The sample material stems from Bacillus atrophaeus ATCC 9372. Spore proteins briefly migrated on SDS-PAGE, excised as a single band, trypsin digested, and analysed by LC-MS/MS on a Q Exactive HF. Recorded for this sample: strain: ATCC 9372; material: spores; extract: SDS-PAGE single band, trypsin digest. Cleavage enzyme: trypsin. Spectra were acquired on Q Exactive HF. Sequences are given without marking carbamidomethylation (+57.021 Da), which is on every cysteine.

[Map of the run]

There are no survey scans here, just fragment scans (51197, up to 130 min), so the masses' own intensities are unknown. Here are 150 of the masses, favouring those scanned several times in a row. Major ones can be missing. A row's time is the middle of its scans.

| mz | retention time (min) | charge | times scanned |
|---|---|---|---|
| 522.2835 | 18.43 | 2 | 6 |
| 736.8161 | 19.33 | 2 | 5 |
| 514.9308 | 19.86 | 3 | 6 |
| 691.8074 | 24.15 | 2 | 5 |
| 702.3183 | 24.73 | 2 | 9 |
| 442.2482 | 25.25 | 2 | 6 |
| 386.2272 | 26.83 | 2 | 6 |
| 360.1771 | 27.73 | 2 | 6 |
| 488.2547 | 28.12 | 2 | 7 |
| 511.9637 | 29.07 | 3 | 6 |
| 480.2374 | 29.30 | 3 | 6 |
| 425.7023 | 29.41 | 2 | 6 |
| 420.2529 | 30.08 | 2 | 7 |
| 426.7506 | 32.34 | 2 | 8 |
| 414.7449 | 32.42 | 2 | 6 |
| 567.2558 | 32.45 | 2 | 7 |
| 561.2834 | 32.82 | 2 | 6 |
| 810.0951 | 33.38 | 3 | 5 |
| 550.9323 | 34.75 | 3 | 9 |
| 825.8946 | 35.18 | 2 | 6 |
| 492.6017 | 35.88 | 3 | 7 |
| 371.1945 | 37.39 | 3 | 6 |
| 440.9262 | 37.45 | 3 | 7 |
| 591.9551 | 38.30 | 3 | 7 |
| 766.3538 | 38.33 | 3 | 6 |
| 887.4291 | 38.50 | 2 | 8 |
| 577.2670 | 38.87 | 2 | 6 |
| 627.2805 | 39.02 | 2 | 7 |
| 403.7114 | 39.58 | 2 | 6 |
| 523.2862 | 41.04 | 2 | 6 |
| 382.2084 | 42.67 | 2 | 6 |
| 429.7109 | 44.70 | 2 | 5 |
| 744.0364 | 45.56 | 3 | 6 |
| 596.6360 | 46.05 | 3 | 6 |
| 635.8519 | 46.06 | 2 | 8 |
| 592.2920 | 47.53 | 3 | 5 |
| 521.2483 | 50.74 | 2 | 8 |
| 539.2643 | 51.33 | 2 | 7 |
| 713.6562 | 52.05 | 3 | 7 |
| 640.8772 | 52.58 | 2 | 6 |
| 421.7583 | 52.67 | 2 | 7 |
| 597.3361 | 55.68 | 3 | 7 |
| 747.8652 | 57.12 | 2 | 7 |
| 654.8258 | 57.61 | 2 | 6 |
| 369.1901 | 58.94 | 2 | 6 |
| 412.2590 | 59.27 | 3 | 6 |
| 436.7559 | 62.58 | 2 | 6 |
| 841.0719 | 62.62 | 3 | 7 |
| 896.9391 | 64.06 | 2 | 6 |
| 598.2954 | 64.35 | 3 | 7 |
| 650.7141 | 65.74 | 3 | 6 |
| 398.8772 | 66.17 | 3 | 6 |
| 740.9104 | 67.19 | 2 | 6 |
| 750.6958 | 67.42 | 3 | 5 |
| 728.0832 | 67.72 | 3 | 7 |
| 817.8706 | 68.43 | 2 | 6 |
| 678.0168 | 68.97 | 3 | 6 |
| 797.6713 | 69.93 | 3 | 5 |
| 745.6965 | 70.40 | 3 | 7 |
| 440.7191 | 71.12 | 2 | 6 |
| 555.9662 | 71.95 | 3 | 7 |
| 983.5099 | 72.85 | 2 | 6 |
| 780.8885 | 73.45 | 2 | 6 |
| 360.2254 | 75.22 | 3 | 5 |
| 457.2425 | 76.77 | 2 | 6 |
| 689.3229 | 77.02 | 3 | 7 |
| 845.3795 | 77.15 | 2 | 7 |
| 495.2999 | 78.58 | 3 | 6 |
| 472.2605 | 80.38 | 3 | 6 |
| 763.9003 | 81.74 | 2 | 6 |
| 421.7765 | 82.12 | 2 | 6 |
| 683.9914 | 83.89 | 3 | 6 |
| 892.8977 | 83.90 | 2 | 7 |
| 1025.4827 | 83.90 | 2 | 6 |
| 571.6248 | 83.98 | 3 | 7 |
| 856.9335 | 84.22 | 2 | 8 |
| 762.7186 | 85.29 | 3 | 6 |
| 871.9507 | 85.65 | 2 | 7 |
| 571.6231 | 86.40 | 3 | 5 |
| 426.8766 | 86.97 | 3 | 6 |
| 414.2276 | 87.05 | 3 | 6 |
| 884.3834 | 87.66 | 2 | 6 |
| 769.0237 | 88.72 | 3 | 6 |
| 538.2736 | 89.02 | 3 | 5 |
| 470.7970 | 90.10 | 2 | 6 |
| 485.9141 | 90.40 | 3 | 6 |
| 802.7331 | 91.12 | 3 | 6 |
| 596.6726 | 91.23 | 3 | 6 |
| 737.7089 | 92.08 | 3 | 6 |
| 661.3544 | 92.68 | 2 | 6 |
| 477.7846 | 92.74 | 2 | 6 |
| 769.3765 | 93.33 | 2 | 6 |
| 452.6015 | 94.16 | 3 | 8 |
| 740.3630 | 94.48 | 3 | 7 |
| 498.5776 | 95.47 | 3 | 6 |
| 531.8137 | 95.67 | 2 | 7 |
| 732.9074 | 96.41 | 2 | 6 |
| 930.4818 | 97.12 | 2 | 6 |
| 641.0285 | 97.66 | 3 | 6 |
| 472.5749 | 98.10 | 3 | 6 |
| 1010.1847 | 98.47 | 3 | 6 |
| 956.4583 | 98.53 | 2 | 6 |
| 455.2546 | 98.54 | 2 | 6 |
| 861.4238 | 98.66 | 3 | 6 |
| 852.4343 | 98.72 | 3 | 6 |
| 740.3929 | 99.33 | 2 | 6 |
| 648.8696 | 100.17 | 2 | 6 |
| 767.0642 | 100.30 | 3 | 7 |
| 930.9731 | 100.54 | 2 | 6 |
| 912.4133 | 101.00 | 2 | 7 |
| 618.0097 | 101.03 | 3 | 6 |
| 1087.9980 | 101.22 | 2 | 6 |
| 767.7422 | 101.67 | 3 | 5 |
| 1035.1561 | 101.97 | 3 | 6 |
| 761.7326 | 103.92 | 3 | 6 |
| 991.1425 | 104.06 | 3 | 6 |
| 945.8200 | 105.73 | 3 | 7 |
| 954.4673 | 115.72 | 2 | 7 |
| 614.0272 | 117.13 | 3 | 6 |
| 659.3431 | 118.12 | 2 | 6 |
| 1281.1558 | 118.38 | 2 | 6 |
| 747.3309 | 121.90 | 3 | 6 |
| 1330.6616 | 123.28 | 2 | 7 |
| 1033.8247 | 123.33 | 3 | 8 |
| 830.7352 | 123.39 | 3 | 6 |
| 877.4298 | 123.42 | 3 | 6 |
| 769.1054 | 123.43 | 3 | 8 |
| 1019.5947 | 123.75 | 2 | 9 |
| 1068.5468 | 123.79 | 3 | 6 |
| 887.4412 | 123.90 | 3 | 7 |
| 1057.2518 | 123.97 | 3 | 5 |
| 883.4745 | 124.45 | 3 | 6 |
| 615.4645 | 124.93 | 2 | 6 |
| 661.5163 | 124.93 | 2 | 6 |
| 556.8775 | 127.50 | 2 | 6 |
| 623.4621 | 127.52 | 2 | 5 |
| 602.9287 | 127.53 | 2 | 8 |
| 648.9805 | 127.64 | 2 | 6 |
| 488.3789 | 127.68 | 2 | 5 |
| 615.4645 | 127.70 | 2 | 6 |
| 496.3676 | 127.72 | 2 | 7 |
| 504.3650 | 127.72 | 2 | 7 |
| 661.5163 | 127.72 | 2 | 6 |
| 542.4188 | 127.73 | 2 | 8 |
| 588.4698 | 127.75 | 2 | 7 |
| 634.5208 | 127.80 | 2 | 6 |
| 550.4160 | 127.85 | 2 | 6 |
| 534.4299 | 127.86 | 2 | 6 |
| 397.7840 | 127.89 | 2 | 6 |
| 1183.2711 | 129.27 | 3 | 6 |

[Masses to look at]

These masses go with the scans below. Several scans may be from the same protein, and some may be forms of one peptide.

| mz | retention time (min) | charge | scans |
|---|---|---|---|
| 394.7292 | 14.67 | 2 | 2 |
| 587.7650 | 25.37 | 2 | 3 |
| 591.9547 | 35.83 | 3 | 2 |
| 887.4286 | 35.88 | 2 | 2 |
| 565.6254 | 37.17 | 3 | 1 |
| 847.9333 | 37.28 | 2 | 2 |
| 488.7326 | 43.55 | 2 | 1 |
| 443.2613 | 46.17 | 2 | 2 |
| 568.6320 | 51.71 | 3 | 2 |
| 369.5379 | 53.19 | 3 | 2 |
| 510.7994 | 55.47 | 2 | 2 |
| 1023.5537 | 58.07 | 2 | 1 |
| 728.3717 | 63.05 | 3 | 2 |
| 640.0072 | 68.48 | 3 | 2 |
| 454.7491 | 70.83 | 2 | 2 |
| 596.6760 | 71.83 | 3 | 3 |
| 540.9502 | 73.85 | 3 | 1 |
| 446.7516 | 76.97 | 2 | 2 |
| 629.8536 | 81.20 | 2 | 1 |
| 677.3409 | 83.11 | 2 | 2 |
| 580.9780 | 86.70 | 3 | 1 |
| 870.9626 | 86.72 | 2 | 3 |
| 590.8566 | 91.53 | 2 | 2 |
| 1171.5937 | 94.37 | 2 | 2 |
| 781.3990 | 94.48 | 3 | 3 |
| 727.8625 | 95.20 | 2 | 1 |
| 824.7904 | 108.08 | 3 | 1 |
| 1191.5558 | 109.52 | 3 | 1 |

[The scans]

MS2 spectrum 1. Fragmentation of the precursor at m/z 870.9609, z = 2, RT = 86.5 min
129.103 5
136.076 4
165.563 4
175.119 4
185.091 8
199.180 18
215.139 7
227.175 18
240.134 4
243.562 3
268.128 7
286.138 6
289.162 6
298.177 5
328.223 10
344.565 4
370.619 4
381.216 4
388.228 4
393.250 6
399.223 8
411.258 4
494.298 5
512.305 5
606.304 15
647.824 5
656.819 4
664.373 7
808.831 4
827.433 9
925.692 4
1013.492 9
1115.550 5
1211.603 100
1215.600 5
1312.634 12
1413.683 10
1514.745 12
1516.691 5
Top hit: ILTTTPTGEYYIVNR
P(correct): 99%
Source protein: Murein transglycosylase (BATR1942_04790, A0ABM5LVQ9)
Ions assigned: immonium Y at 136.076; y1 at 175.119; a2 at 199.180; internal LT at 215.139; b2 at 227.175; y2 at 289.162; b3 at 328.223; y3 at 388.228; b4-H2O at 411.258; b5-H2O at 512.305; y10 2+ at 606.304; y11-H2O 2+ at 647.824; y11 2+ at 656.819; y5 at 664.373; y6 at 827.433; y8 at 1013.492; y10 at 1211.603; y11 at 1312.634; y12 at 1413.683; y13 at 1514.745

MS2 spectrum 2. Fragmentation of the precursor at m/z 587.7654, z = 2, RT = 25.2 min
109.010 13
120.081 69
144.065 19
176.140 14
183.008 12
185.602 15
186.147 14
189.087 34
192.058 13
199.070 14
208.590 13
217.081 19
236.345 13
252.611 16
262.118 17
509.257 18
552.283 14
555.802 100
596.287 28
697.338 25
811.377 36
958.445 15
Top hit: DTFNTSSSTSK
P(correct): 99%
Source protein: Foldase protein PrsA (prsA, A0ABM5LUI5)
Ions assigned: immonium F at 120.081; a2 at 189.087; b2-H2O at 199.070; b2 at 217.081; internal FN at 262.118; y5 at 509.257; y6 at 596.287; y7 at 697.338; y8 at 811.377; y9 at 958.445

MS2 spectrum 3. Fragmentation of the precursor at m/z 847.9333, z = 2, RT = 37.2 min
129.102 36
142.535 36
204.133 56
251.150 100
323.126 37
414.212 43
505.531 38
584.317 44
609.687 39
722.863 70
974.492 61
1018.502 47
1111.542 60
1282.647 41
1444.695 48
Top hit: LHYGIHGTNNPSSIGK
P(correct): 90%
Source protein: Murein transglycosylase (BATR1942_04790, A0ABM5LVQ9)
Ions assigned: y1-H2O at 129.102; y2 at 204.133; b2 at 251.150; b3 at 414.212; b5 at 584.317; y14 2+ at 722.863; y10 at 974.492; y11 at 1111.542; y14 at 1444.695

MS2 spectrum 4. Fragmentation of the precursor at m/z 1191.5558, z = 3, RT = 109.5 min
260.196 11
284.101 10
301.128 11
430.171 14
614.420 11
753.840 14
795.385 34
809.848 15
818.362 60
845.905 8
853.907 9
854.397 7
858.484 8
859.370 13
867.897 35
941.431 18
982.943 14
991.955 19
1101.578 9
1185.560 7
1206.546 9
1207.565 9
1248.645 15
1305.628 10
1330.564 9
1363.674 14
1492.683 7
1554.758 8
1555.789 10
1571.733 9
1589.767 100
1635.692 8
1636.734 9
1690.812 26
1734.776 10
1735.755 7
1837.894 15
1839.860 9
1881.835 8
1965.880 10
Top hit: not identified

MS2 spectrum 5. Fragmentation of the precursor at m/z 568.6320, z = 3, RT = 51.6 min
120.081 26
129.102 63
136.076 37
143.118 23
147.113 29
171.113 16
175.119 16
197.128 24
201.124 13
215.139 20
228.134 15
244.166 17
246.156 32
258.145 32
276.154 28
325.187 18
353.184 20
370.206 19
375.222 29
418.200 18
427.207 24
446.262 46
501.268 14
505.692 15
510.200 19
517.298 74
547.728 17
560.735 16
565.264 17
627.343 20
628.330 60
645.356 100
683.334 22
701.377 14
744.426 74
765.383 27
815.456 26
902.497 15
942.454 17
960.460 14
Top hit: EQKLSDTSAVQAAVEK
P(correct): 99%
Source protein: Foldase protein PrsA (prsA, A0ABM5LUI5)
Ions assigned: y1-H2O at 129.102; internal AV-CO at 143.118; y1 at 147.113; internal AV at 171.113; internal LS at 201.124; internal VQ at 228.134; y2-H2O at 258.145; y2 at 276.154; internal AVQA at 370.206; y3 at 375.222; y4 at 446.262; y5 at 517.298; y6-H2O at 627.343; y6-NH3 at 628.330; y6 at 645.356; b6-H2O at 683.334; y7 at 744.426; y8 at 815.456; y9 at 902.497; b9-H2O at 942.454; b9 at 960.460

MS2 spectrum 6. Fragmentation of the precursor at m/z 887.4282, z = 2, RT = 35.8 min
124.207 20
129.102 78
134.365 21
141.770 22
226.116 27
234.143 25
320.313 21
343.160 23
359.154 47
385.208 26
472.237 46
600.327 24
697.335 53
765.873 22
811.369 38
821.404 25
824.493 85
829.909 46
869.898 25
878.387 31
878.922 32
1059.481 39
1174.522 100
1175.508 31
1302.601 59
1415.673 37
Top hit: DKDLKDTFNTSSSTSK
P(correct): 99%
Source protein: Foldase protein PrsA (prsA, A0ABM5LUI5)
Ions assigned: y1-H2O at 129.102; b2-H2O at 226.116; y2 at 234.143; b3 at 359.154; b4 at 472.237; b5 at 600.327; y7 at 697.335; y14 2+ at 765.873; y8 at 811.369; y15-NH3 2+ at 821.404; y15 2+ at 829.909; parent-NH3 2+ at 878.922; y10 at 1059.481; y11 at 1174.522; y12 at 1302.601; y13 at 1415.673

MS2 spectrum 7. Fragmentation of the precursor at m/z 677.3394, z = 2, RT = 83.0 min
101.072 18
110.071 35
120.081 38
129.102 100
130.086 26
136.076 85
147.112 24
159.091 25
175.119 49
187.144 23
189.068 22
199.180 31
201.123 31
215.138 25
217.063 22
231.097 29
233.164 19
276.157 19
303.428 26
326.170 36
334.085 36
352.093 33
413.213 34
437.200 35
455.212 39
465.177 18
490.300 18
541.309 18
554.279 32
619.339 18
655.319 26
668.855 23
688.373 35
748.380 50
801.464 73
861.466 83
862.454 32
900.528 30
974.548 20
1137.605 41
Top hit: no reliable match

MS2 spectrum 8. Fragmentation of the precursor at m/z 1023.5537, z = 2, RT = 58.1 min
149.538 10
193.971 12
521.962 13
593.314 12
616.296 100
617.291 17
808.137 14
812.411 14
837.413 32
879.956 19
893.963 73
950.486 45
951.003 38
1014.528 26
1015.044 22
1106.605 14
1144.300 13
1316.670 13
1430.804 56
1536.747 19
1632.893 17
Top hit: KGEVSDPVKTQFGYHIIK
P(correct): 99%
Source protein: Foldase protein PrsA (prsA, A0ABM5LUI5)
Ions assigned: b6 at 616.296; b8 at 812.411; b15 2+ at 837.413; b16 2+ at 893.963; b17 2+ at 950.486; y17-NH3 2+ at 951.003; parent-H2O 2+ at 1014.528; parent-NH3 2+ at 1015.044; y9 at 1106.605; b12 at 1316.670; y12 at 1430.804; b14 at 1536.747; y14 at 1632.893

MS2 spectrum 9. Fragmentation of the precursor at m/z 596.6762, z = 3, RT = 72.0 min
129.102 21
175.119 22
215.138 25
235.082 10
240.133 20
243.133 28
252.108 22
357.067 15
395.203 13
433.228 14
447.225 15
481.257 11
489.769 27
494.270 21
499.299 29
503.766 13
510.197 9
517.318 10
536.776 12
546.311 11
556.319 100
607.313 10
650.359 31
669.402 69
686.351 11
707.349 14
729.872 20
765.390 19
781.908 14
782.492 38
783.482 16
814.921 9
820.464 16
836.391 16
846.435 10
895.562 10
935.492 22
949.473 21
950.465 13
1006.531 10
Top hit: NHIDKADVLLLGPQVR
P(correct): 90%
Source protein: PTS system lichenan-specific transporter subunit IIB (BATR1942_17250, A0ABN3ZEJ8)
Ions assigned: y1 at 175.119; b2-NH3 at 235.082; b2 at 252.108; b8 2+ at 447.225; y4 at 499.299; b9 2+ at 503.766; y5 at 556.319; y6 at 669.402; y7 at 782.492; y8 at 895.562; b9 at 1006.531
Likely interfering peptide: GTVASLGEHDAVGVVYGR, 3+, precursor 596.31. Ions: y3 at 395.203; y4 at 494.270; y6 at 650.359; y8 at 820.464; y9 at 935.492

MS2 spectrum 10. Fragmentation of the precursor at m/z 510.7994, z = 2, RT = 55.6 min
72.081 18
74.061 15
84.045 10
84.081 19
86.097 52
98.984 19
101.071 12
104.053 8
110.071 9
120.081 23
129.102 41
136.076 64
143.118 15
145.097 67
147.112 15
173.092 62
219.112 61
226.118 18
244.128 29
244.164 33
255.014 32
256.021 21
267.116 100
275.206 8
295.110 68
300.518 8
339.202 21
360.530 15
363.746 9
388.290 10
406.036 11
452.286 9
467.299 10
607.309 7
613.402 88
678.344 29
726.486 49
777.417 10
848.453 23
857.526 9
Top hit: YMLPQLKK
P(correct): 99%
Source protein: PTS system lichenan-specific transporter subunit IIB (BATR1942_17250, A0ABN3ZEJ8)
Ions assigned: immonium Q-NH3 at 84.045; immonium K-NH3 at 84.081; immonium L/I at 86.097; immonium Q at 101.071; immonium M at 104.053; y1-H2O at 129.102; immonium Y at 136.076; y1 at 147.112; internal PQ at 226.118; a2 at 267.116; y2 at 275.206; b2 at 295.110; internal LPQ at 339.202; y6 2+ at 363.746; y3 at 388.290; internal LPQL at 452.286; internal PQLK at 467.299; y5 at 613.402; y6 at 726.486; y7 at 857.526

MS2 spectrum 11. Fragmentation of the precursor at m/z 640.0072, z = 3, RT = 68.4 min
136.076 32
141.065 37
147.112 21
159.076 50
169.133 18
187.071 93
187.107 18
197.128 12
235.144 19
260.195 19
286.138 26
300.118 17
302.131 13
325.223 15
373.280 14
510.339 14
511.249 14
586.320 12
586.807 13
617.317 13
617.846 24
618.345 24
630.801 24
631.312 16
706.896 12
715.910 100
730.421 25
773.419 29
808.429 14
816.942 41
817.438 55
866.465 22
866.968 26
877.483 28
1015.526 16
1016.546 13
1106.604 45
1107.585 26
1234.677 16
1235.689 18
Top hit: GEVSDPVKTQFGYHIIK
P(correct): 99%
Source protein: Foldase protein PrsA (prsA, A0ABM5LUI5)
Ions assigned: immonium Y at 136.076; y1 at 147.112; a2 at 159.076; internal PV-CO at 169.133; b2 at 187.071; internal VS at 187.107; internal PV at 197.128; y2 at 260.195; b3 at 286.138; internal SDP at 300.118; internal VSD at 302.131; internal PVK at 325.223; y3 at 373.280; y4 at 510.339; y10 2+ at 617.846; y10 2+ 13C at 618.345; y12-H2O 2+ at 706.896; y12 2+ at 715.910; y6 at 730.421; y13 2+ at 773.419; y14-NH3 2+ at 808.429; y14 2+ at 816.942; y14 2+ 13C at 817.438; y15 2+ at 866.465; y15 2+ 13C at 866.968; y7 at 877.483; y9 at 1106.604; y10 at 1234.677; y10 13C at 1235.689

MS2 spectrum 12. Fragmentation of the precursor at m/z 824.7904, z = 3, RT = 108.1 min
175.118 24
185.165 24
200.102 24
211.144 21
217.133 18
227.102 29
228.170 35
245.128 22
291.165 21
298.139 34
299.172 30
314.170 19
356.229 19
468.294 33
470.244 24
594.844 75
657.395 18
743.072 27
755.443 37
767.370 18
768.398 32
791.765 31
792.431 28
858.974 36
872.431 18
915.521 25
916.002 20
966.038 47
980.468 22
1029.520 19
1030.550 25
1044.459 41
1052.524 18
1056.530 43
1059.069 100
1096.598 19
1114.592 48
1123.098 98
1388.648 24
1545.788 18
Top hit: VKQGETLASIAADFRIDQAALVR
P(correct): 90%
Source protein: Murein transglycosylase (BATR1942_04790, A0ABM5LVQ9)
Ions assigned: y1 at 175.118; internal QA at 200.102; b2-NH3 at 211.144; b2 at 228.170; b3 at 356.229; y10 2+ at 594.844; y22 3+ at 791.765; y16 2+ at 858.974; y17 2+ at 915.521; y18 2+ at 966.038; y19 2+ at 1030.550; y20 2+ at 1059.069; y21-NH3 2+ at 1114.592; y21 2+ at 1123.098

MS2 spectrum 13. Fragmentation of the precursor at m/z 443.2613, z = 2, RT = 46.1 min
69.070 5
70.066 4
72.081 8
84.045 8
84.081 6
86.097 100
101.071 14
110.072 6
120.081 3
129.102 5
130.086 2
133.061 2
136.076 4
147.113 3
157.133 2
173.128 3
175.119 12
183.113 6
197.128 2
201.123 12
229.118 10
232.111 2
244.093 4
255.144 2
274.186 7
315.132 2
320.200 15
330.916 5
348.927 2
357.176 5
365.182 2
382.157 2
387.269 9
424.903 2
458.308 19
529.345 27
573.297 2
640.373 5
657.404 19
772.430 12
Top hit: IDQAALVR
P(correct): 99%
Source protein: Murein transglycosylase (BATR1942_04790, A0ABM5LVQ9)
Ions assigned: immonium V at 72.081; immonium Q-NH3 at 84.045; immonium L/I at 86.097; immonium Q at 101.071; y1 at 175.119; a2 at 201.123; b2 at 229.118; internal DQ at 244.093; y2 at 274.186; internal DQA at 315.132; b3 at 357.176; y3 at 387.269; y4 at 458.308; y5 at 529.345; y6-NH3 at 640.373; y6 at 657.404; y7 at 772.430

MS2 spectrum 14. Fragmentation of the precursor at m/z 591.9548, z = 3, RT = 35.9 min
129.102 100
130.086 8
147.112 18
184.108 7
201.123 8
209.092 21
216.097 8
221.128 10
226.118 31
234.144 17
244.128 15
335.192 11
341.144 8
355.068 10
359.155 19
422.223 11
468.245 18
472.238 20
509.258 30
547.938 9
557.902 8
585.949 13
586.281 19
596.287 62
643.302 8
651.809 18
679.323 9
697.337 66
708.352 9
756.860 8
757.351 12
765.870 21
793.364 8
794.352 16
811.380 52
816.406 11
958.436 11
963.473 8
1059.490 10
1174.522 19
Same neutral mass as scan 6, in a different charge state and at about the same time. Shared peaks include scan 6's b3, b4, y2, y7, y8, y10, y11 and y14 2+.
Top hit: DKDLKDTFNTSSSTSK
P(correct): 99%
Source protein: Foldase protein PrsA (prsA, A0ABM5LUI5)
Ions assigned: y1-H2O at 129.102; y1-NH3 at 130.086; y1 at 147.112; internal NT at 216.097; b2-H2O at 226.118; y2 at 234.144; b2 at 244.128; y3 at 335.192; b3-H2O at 341.144; b3 at 359.155; y4 at 422.223; b4 at 472.238; y5 at 509.258; parent-H2O 3+ at 585.949; parent-NH3 3+ at 586.281; y6 at 596.287; y12-NH3 2+ at 643.302; y12 2+ at 651.809; y7-H2O at 679.323; y7 at 697.337; y13 2+ at 708.352; y14-H2O 2+ at 756.860; y14-NH3 2+ at 757.351; y14 2+ at 765.870; y8-H2O at 793.364; y8-NH3 at 794.352; y8 at 811.380; b7 at 816.406; y9 at 958.436; b8 at 963.473; y10 at 1059.490; y11 at 1174.522

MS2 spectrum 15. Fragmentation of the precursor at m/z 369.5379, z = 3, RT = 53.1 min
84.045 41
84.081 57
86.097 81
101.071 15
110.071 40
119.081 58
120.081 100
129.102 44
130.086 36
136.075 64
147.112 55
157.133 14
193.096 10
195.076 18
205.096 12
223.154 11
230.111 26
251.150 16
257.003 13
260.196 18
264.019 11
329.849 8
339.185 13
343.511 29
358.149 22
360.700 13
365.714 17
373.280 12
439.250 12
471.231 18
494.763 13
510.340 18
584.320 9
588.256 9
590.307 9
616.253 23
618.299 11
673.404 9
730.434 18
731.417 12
Compared with scan 11, the neutral mass is about 811.41 Da lighter. The peaks in common include scan 11's y1, y2, y3, y4 and y6.
Top hit: TQFGYHIIK
P(correct): 99%
Source protein: Foldase protein PrsA (prsA, A0ABM5LUI5)
Ions assigned: immonium Q-NH3 at 84.045; immonium K-NH3 at 84.081; immonium L/I at 86.097; immonium Q at 101.071; immonium H at 110.071; immonium F at 120.081; y1-H2O at 129.102; y1-NH3 at 130.086; immonium Y at 136.075; y1 at 147.112; internal FG at 205.096; internal HI-CO at 223.154; b2 at 230.111; internal HI at 251.150; y2 at 260.196; internal GYH at 358.149; y6 2+ at 365.714; y3 at 373.280; y7 2+ at 439.250; internal GYHI at 471.231; y8-NH3 2+ at 494.763; y4 at 510.340; y5 at 673.404; y6 at 730.434

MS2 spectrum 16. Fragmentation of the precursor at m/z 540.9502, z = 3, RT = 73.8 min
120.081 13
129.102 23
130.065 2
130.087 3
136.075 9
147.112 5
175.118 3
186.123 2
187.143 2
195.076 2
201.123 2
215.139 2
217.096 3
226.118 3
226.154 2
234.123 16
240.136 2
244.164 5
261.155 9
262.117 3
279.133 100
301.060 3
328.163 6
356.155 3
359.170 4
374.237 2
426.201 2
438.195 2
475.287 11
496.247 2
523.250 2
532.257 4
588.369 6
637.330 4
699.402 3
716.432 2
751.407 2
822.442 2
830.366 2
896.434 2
Top hit: NPDKWYTQITINK
P(correct): 99%
Source protein: Cell shape-determining protein MreC (BATR1942_11775, A0ABM5LZH0)
Ions assigned: y1-H2O at 129.102; y1-NH3 at 130.087; immonium Y at 136.075; y1 at 147.112; b2-NH3 at 195.076; y2 at 261.155; y3 at 374.237; b4-NH3 at 438.195; y4 at 475.287; y5 at 588.369; y6-NH3 at 699.402; y6 at 716.432

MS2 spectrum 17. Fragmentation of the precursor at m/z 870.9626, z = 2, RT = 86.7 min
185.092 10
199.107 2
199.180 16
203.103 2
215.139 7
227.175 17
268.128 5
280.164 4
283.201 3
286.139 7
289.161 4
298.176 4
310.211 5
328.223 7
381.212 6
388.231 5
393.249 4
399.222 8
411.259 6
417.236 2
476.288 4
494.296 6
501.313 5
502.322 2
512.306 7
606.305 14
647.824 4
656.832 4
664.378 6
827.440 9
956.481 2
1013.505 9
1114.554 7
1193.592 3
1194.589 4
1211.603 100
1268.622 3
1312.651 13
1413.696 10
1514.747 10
The same precursor as scan 1 and at about the same time. Recurring here: scan 1's y6, y8, y10, y10 2+, y11, y11 2+, y12 and y13.
Top hit: ILTTTPTGEYYIVNR
P(correct): 99%
Source protein: Murein transglycosylase (BATR1942_04790, A0ABM5LVQ9)
Ions assigned: internal TT-H2O at 185.092; internal TP at 199.107; a2 at 199.180; internal TT at 203.103; internal LT at 215.139; b2 at 227.175; y2 at 289.161; b3-H2O at 310.211; b3 at 328.223; y3 at 388.231; b4-H2O at 411.259; internal LTTT at 417.236; y4 at 501.313; b5-H2O at 512.306; y10 2+ at 606.305; y11-H2O 2+ at 647.824; y11 2+ at 656.832; y5 at 664.378; y6 at 827.440; y7 at 956.481; y8 at 1013.505; y9 at 1114.554; y10-H2O at 1193.592; y10-H2O 13C at 1194.589; y10 at 1211.603; y11 at 1312.651; y12 at 1413.696; y13 at 1514.747

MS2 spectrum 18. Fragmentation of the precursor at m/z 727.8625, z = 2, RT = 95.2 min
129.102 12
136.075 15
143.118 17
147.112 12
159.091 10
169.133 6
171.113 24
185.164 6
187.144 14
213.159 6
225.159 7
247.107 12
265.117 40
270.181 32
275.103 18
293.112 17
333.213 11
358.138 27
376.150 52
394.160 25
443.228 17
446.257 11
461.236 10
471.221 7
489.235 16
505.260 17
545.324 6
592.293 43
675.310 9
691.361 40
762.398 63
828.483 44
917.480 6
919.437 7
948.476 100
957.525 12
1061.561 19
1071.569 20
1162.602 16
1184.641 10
Top hit: EYTIWAVSGDSVK
P(correct): 99%
Source protein: PTS system lichenan-specific transporter subunit IIB (BATR1942_17250, A0ABN3ZEJ8)
Ions assigned: y1-H2O at 129.102; immonium Y at 136.075; y1 at 147.112; immonium W at 159.091; a2 at 265.117; b2-H2O at 275.103; b2 at 293.112; y3 at 333.213; b3-H2O at 376.150; b3 at 394.160; b4-H2O at 489.235; y5 at 505.260; y6 at 592.293; b5-H2O at 675.310; y7 at 691.361; y8 at 762.398; y9 at 948.476; y10 at 1061.561; y11 at 1162.602
Likely interfering peptide: GIVLNEPSVVALDK, 2+, precursor 727.42. Ions: b2 at 171.113; b3 at 270.181; y4 at 446.257; y5 at 545.324; y8 at 828.483; y9 at 957.525; y10 at 1071.569

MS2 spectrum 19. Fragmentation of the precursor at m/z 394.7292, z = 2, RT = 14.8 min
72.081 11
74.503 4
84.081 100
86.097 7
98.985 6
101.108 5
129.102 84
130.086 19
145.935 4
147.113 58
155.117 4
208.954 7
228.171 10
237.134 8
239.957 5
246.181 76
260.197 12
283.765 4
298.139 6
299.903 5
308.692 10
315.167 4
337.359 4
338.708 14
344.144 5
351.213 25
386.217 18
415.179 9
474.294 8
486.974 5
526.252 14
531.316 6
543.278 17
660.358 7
Top hit: KADIDVK
P(correct): 99%
Source protein: Foldase protein PrsA (prsA, A0ABM5LUI5)
Ions assigned: immonium V at 72.081; immonium K-NH3 at 84.081; immonium L/I at 86.097; a1 at 101.108; y1-H2O at 129.102; y1-NH3 at 130.086; y1 at 147.113; y2-H2O at 228.171; y2 at 246.181; b3-NH3 at 298.139; b3 at 315.167; internal DID at 344.144; parent-NH3 2+ at 386.217; y4 at 474.294; b5-NH3 at 526.252; b5 at 543.278; y6 at 660.358

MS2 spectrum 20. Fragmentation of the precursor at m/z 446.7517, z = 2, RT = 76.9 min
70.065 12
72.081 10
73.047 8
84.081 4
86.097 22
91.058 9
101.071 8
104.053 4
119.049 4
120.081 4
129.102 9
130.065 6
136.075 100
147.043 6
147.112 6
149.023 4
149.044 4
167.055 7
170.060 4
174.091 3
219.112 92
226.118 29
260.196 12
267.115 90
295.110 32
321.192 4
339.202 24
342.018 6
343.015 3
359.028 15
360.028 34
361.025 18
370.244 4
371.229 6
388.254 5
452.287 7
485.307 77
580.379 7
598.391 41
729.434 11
Compared with scan 10, the neutral mass is about 128.10 Da lighter. Recurring here: scan 10's b2 and y1. Shifted by that mass: scan 10's y3 to 260.196 (y2 here), y5 to 485.307 (y4 here), y6 to 598.391 (y5 here), y7 to 729.434 (y6 here).
Top hit: YMLPQLK
P(correct): 99%
Source protein: PTS system lichenan-specific transporter subunit IIB (BATR1942_17250, A0ABN3ZEJ8)
Ions assigned: immonium P at 70.065; immonium K-NH3 at 84.081; immonium L/I at 86.097; immonium Q at 101.071; immonium M at 104.053; y1-H2O at 129.102; immonium Y at 136.075; y1 at 147.112; internal PQ at 226.118; y2 at 260.196; a2 at 267.115; b2 at 295.110; internal LPQ at 339.202; y3-H2O at 370.244; y3-NH3 at 371.229; y3 at 388.254; internal LPQL at 452.287; y4 at 485.307; y5 at 598.391; y6 at 729.434

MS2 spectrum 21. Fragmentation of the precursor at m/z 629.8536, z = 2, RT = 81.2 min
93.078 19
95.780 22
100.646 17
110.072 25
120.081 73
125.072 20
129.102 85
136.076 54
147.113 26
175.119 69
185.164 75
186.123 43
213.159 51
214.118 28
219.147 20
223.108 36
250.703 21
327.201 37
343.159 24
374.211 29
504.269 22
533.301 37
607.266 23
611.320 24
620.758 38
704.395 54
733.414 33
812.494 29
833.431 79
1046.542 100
Top hit: LVNVESLTVER
P(correct): 99%
Source protein: histidine kinase (BATR1942_13695, A0ABM5M0K6)
Ions assigned: y1 at 175.119; a2 at 185.164; internal VN-CO at 186.123; b2 at 213.159; internal VN at 214.118; b3 at 327.201; internal NVE at 343.159; y4 at 504.269; y6 at 704.395; y7 at 833.431; y9 at 1046.542

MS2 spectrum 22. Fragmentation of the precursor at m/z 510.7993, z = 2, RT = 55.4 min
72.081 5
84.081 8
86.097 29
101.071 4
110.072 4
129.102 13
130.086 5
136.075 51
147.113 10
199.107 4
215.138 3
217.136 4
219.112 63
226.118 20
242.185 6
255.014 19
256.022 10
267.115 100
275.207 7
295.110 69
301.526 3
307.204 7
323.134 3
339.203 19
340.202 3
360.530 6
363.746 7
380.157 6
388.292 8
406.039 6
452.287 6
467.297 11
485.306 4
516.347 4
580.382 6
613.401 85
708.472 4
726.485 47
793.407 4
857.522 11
Same precursor as scan 10 and at about the same time. Shared peaks include that scan's b2, y1, y2, y3, y5, y6, y6 2+ and y7.
Top hit: YMLPQLKK
P(correct): 99%
Source protein: PTS system lichenan-specific transporter subunit IIB (BATR1942_17250, A0ABN3ZEJ8)
Ions assigned: immonium K-NH3 at 84.081; immonium L/I at 86.097; immonium Q at 101.071; y1-H2O at 129.102; y1-NH3 at 130.086; immonium Y at 136.075; y1 at 147.113; internal PQ at 226.118; internal LK at 242.185; a2 at 267.115; y2 at 275.207; b2 at 295.110; y5 2+ at 307.204; internal LPQ at 339.203; y6 2+ at 363.746; y3 at 388.292; internal LPQL at 452.287; internal PQLK at 467.297; y4 at 516.347; y5 at 613.401; y6 at 726.485; y7 at 857.522

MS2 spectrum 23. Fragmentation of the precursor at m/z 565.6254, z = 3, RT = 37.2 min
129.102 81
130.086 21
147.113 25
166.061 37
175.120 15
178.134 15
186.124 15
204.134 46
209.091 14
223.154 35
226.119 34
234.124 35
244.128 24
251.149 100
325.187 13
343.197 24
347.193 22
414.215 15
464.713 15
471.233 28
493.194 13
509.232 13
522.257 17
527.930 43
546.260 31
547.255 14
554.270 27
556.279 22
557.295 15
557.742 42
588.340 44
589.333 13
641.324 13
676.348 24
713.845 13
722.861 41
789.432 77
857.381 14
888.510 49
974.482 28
Same neutral mass as scan 3, at another charge and at about the same time. Shared peaks include that scan's b2, b3, y2, y10 and y14 2+.
Top hit: LHYGIHGTNNPSSIGK
P(correct): 99%
Source protein: Murein transglycosylase (BATR1942_04790, A0ABM5LVQ9)
Ions assigned: y1-H2O at 129.102; y1-NH3 at 130.086; y1 at 147.113; y2-H2O at 186.124; y2 at 204.134; a2 at 223.154; b2 at 251.149; b3 at 414.215; b4 at 471.233; y15 3+ at 527.930; b10 2+ at 554.270; y11 2+ at 556.279; y6 at 588.340; y13 2+ at 641.324; y14-H2O 2+ at 713.845; y14 2+ at 722.861; y10 at 974.482

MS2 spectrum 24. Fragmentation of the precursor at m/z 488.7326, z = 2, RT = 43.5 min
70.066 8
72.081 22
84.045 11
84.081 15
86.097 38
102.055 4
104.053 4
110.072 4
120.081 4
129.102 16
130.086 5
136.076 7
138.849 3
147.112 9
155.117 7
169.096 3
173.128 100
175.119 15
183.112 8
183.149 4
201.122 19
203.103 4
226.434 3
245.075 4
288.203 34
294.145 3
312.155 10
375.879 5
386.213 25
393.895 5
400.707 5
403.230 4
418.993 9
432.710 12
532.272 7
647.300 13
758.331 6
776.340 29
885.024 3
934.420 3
Top hit: SLEDEDIR
P(correct): 99%
Source protein: Anti-sigma F factor antagonist (BATR1942_10015, A0ABN3Z9X7)
Ions assigned: immonium E-H2O at 84.045; immonium L/I at 86.097; immonium E at 102.055; a2 at 173.128; y1 at 175.119; b2-H2O at 183.112; b2 at 201.122; internal ED at 245.075; y2 at 288.203; b3-H2O at 312.155; y3 at 403.230; y4 at 532.272; y5 at 647.300; y6-H2O at 758.331; y6 at 776.340

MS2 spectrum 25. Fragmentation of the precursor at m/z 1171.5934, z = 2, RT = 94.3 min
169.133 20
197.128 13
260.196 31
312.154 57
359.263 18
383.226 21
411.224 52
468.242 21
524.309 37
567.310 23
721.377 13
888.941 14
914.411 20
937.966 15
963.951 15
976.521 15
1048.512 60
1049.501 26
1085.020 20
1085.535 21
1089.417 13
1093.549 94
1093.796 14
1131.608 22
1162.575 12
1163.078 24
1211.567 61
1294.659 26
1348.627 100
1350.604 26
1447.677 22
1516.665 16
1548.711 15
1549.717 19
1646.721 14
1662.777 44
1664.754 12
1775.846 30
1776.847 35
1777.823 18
Top hit: GVPVDVINTVHYGTCNGAEVLK
P(correct): 90%
Source protein: PTS system lichenan-specific transporter subunit IIB (BATR1942_17250, A0ABN3ZEJ8)
Ions assigned: internal VP-CO at 169.133; internal VP at 197.128; y2 at 260.196; internal PVD at 312.154; y3 at 359.263; internal VPVD at 411.224; b5 at 468.242; internal PVDVI at 524.309; b6 at 567.310; y17 2+ at 937.966; y10 at 1048.512; y20-NH3 2+ at 1085.020; y20 2+ at 1093.549; b11 at 1131.608; parent-H2O 2+ at 1162.575; parent-NH3 2+ at 1163.078; y11 at 1211.567; b12 at 1294.659; y12 at 1348.627; y13 at 1447.677; y14 at 1548.711; y14 13C at 1549.717; y15 at 1662.777; y16 at 1775.846; y16 13C at 1776.847

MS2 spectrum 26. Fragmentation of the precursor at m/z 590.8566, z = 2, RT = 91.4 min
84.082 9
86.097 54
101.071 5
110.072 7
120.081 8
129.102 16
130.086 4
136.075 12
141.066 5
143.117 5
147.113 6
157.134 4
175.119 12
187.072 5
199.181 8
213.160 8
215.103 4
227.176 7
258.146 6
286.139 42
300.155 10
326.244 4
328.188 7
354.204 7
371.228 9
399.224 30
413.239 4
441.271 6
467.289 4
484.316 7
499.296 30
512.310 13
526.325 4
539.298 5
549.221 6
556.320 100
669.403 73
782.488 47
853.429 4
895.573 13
Against scan 9, this peptide measures about 607.31 Da lighter. Recurring here: that scan's y1, y4, y5, y6, y7 and y8. Shifted by that mass: scan 9's b9 to 399.224 (b4 here).
Top hit: ADVLLLGPQVR
P(correct): 99%
Source protein: PTS system lichenan-specific transporter subunit IIB (BATR1942_17250, A0ABN3ZEJ8)
Ions assigned: immonium L/I at 86.097; immonium Q at 101.071; y1 at 175.119; b2 at 187.072; internal LL-CO at 199.181; internal VL at 213.160; internal DV at 215.103; internal LL at 227.176; a3 at 258.146; b3 at 286.139; internal VLL at 326.244; internal DVL at 328.188; a4 at 371.228; b4 at 399.224; internal DVLL at 441.271; a5 at 484.316; y4 at 499.296; b5 at 512.310; y5-NH3 at 539.298; y5 at 556.320; y6 at 669.403; y7 at 782.488; y8 at 895.573

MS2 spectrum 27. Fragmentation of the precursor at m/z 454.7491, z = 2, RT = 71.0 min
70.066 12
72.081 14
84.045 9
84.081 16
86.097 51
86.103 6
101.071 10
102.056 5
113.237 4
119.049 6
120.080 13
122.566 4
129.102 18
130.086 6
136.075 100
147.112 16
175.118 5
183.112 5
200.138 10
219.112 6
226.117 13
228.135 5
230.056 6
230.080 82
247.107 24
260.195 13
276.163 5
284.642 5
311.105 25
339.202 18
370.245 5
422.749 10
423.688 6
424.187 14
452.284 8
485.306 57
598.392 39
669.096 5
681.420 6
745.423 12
Compared with scan 20, the neutral mass is about 15.99 Da heavier. Recurring here: that scan's y1, y2, y4 and y5. Moved by the same mass: scan 20's b2 to 311.105, y6 to 745.423.
Top hit: YM(ox)LPQLK
P(correct): 99%
Source protein: PTS system lichenan-specific transporter subunit IIB (BATR1942_17250, A0ABN3ZEJ8)
Ions assigned: immonium P at 70.066; immonium Q-NH3 at 84.045; immonium K-NH3 at 84.081; immonium L/I at 86.097; immonium Q at 101.071; y1-H2O at 129.102; y1-NH3 at 130.086; immonium Y at 136.075; y1 at 147.112; internal PQ at 226.117; b2-CH4SO at 247.107; y2 at 260.195; b2 at 311.105; internal LPQ at 339.202; y3-H2O at 370.245; parent-CH4SO 2+ at 422.749; b3 at 424.187; internal LPQL at 452.284; y4 at 485.306; y5 at 598.392; y6 at 745.423

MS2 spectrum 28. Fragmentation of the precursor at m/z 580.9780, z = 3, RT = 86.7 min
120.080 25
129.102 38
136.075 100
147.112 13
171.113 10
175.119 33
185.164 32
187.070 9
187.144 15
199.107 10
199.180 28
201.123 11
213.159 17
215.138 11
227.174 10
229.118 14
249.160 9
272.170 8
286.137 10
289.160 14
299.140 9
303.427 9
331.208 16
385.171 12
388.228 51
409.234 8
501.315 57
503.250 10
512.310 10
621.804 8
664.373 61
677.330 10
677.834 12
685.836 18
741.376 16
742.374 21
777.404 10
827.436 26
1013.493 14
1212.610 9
The same neutral mass as scan 17, at another charge and at about the same time. The peaks in common include that scan's b2, y2, y3, y4, y5, y6 and y8.
Top hit: ILTTTPTGEYYIVNR
P(correct): 99%
Source protein: Murein transglycosylase (BATR1942_04790, A0ABM5LVQ9)
Ions assigned: immonium Y at 136.075; internal TP-CO at 171.113; y1 at 175.119; internal IV-CO at 185.164; internal GE at 187.070; internal LT-CO at 187.144; internal TP at 199.107; a2 at 199.180; internal IV at 213.159; internal LT at 215.138; b2 at 227.174; y2 at 289.160; internal PTGE at 385.171; y3 at 388.228; y4 at 501.315; b5-H2O at 512.310; y5 at 664.373; y6 at 827.436; y8 at 1013.493

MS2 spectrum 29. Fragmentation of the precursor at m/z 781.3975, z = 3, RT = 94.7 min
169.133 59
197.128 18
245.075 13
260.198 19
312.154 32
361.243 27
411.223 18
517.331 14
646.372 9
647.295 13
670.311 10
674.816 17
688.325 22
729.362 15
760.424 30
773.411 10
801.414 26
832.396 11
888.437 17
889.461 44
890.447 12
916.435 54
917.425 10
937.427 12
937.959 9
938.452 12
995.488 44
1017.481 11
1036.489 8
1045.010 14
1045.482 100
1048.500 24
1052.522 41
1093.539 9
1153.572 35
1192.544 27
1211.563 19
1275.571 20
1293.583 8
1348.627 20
The same neutral mass as scan 25, at another charge and at about the same time. Shared peaks include scan 25's y2, y10, y11, y12, y17 2+ and y20 2+.
Top hit: GVPVDVINTVHYGTCNGAEVLK
P(correct): 90%
Source protein: PTS system lichenan-specific transporter subunit IIB (BATR1942_17250, A0ABN3ZEJ8)
Ions assigned: y2 at 260.198; internal PVD at 312.154; internal VPVD at 411.223; y12 2+ at 674.816; y20 3+ at 729.362; y16 2+ at 888.437; y8 at 890.447; y17 2+ at 937.959; y18 2+ at 995.488; y19-NH3 2+ at 1036.489; y19 2+ at 1045.010; y10 at 1048.500; y20 2+ at 1093.539; y11 at 1211.563; y12 at 1348.627
Likely interfering peptide: RIDESSIDEFTYENEGVTLK, 3+, precursor 782.37. Ions: y3 at 361.243; y5 at 517.331; y6 at 646.372; b6 at 688.325; y8 at 889.461; b8 at 916.435; y9 at 1052.522; y10 at 1153.572; b10 at 1192.544; b11 at 1293.583

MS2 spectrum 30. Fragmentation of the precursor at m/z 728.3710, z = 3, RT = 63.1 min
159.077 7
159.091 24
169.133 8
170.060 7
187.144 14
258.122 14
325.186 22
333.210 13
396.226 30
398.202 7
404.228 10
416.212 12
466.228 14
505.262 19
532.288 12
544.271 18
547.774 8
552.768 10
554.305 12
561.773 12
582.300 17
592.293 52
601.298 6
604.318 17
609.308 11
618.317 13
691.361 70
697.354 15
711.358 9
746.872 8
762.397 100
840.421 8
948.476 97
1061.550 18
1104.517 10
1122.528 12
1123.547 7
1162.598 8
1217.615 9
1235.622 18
Compared with scan 18, the neutral mass is about 728.38 Da heavier. Recurring here: scan 18's y3, y5, y6, y7, y8, y9, y10 and y11. Shifted by that mass: that scan's b3 to 1122.528 (b10 here).
Top hit: SAKEQGKEYTIWAVSGDSVK
P(correct): 99%
Source protein: PTS system lichenan-specific transporter subunit IIB (BATR1942_17250, A0ABN3ZEJ8)
Ions assigned: b2 at 159.077; immonium W at 159.091; internal WA at 258.122; y3 at 333.210; b4-H2O at 398.202; b4 at 416.212; y9-NH3 2+ at 466.228; y5 at 505.262; b5 at 544.271; b10-H2O 2+ at 552.768; b10 2+ at 561.773; y6 at 592.293; b6 at 601.298; b11-H2O 2+ at 609.308; b11 2+ at 618.317; y7 at 691.361; b12 2+ at 711.358; b13 2+ at 746.872; y8 at 762.397; b8-H2O at 840.421; y9 at 948.476; y10 at 1061.550; b10-H2O at 1104.517; b10 at 1122.528; y11 at 1162.598; b11-H2O at 1217.615; b11 at 1235.622

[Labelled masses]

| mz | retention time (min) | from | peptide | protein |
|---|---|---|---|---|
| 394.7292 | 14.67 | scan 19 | KADIDVK | prsA |
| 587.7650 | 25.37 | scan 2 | DTFNTSSSTSK | prsA |
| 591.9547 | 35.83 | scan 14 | DKDLKDTFNTSSSTSK | prsA |
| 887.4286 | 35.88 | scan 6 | DKDLKDTFNTSSSTSK | prsA |
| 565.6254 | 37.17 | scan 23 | LHYGIHGTNNPSSIGK | Murein transglycosylase (A0ABM5LVQ9) |
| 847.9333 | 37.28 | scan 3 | LHYGIHGTNNPSSIGK | Murein transglycosylase (A0ABM5LVQ9) |
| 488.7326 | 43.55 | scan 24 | SLEDEDIR | Anti-sigma F factor antagonist (A0ABN3Z9X7) |
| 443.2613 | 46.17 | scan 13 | IDQAALVR | Murein transglycosylase (A0ABM5LVQ9) |
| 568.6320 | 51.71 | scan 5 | EQKLSDTSAVQAAVEK | prsA |
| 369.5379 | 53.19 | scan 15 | TQFGYHIIK | prsA |
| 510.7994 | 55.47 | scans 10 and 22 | YMLPQLKK | PTS system lichenan-specific transporter subunit IIB (A0ABN3ZEJ8) |
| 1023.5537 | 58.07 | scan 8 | KGEVSDPVKTQFGYHIIK | prsA |
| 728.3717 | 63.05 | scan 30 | SAKEQGKEYTIWAVSGDSVK | PTS system lichenan-specific transporter subunit IIB (A0ABN3ZEJ8) |
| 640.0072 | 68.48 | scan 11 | GEVSDPVKTQFGYHIIK | prsA |
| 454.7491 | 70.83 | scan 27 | YM(ox)LPQLK | PTS system lichenan-specific transporter subunit IIB (A0ABN3ZEJ8) |
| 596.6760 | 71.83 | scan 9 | NHIDKADVLLLGPQVR | PTS system lichenan-specific transporter subunit IIB (A0ABN3ZEJ8) |
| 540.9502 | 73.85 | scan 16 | NPDKWYTQITINK | Cell shape-determining protein MreC (A0ABM5LZH0) |
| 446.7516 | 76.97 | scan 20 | YMLPQLK | PTS system lichenan-specific transporter subunit IIB (A0ABN3ZEJ8) |
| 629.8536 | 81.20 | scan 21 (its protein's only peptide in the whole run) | LVNVESLTVER | histidine kinase (A0ABM5M0K6) (rests on one peptide) |
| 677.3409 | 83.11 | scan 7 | unlabelled | - |
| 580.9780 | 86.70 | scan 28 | ILTTTPTGEYYIVNR | Murein transglycosylase (A0ABM5LVQ9) |
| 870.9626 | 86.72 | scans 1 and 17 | ILTTTPTGEYYIVNR | Murein transglycosylase (A0ABM5LVQ9) |
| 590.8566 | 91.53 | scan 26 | ADVLLLGPQVR | PTS system lichenan-specific transporter subunit IIB (A0ABN3ZEJ8) |
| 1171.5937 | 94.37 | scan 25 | GVPVDVINTVHYGTCNGAEVLK | PTS system lichenan-specific transporter subunit IIB (A0ABN3ZEJ8) |
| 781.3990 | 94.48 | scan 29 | GVPVDVINTVHYGTCNGAEVLK | PTS system lichenan-specific transporter subunit IIB (A0ABN3ZEJ8) |
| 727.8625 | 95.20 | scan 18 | EYTIWAVSGDSVK | PTS system lichenan-specific transporter subunit IIB (A0ABN3ZEJ8) |
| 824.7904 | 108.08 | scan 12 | VKQGETLASIAADFRIDQAALVR | Murein transglycosylase (A0ABM5LVQ9) |
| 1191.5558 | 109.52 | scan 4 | unlabelled | - |

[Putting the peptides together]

- Scans 1, 3, 12, 13, 17, 23 and 28: 4 peptides of Murein transglycosylase (BATR1942_04790, A0ABM5LVQ9). These scans cover residues 9-31, 90-104 and 122-137 of its 168 residues.
- Scans 2, 5, 6, 8, 11, 14, 15 and 19: 7 peptides of Foldase protein PrsA (prsA, A0ABM5LUI5). These scans cover residues 205-222, 243-258 and 262-284 of its 284 residues.
- Scans 9, 10, 18, 20, 22, 25, 26, 27, 29 and 30: 7 peptides of PTS system lichenan-specific transporter subunit IIB (BATR1942_17250, A0ABN3ZEJ8). These scans cover residues 23-66 and 72-93 of its 102 residues.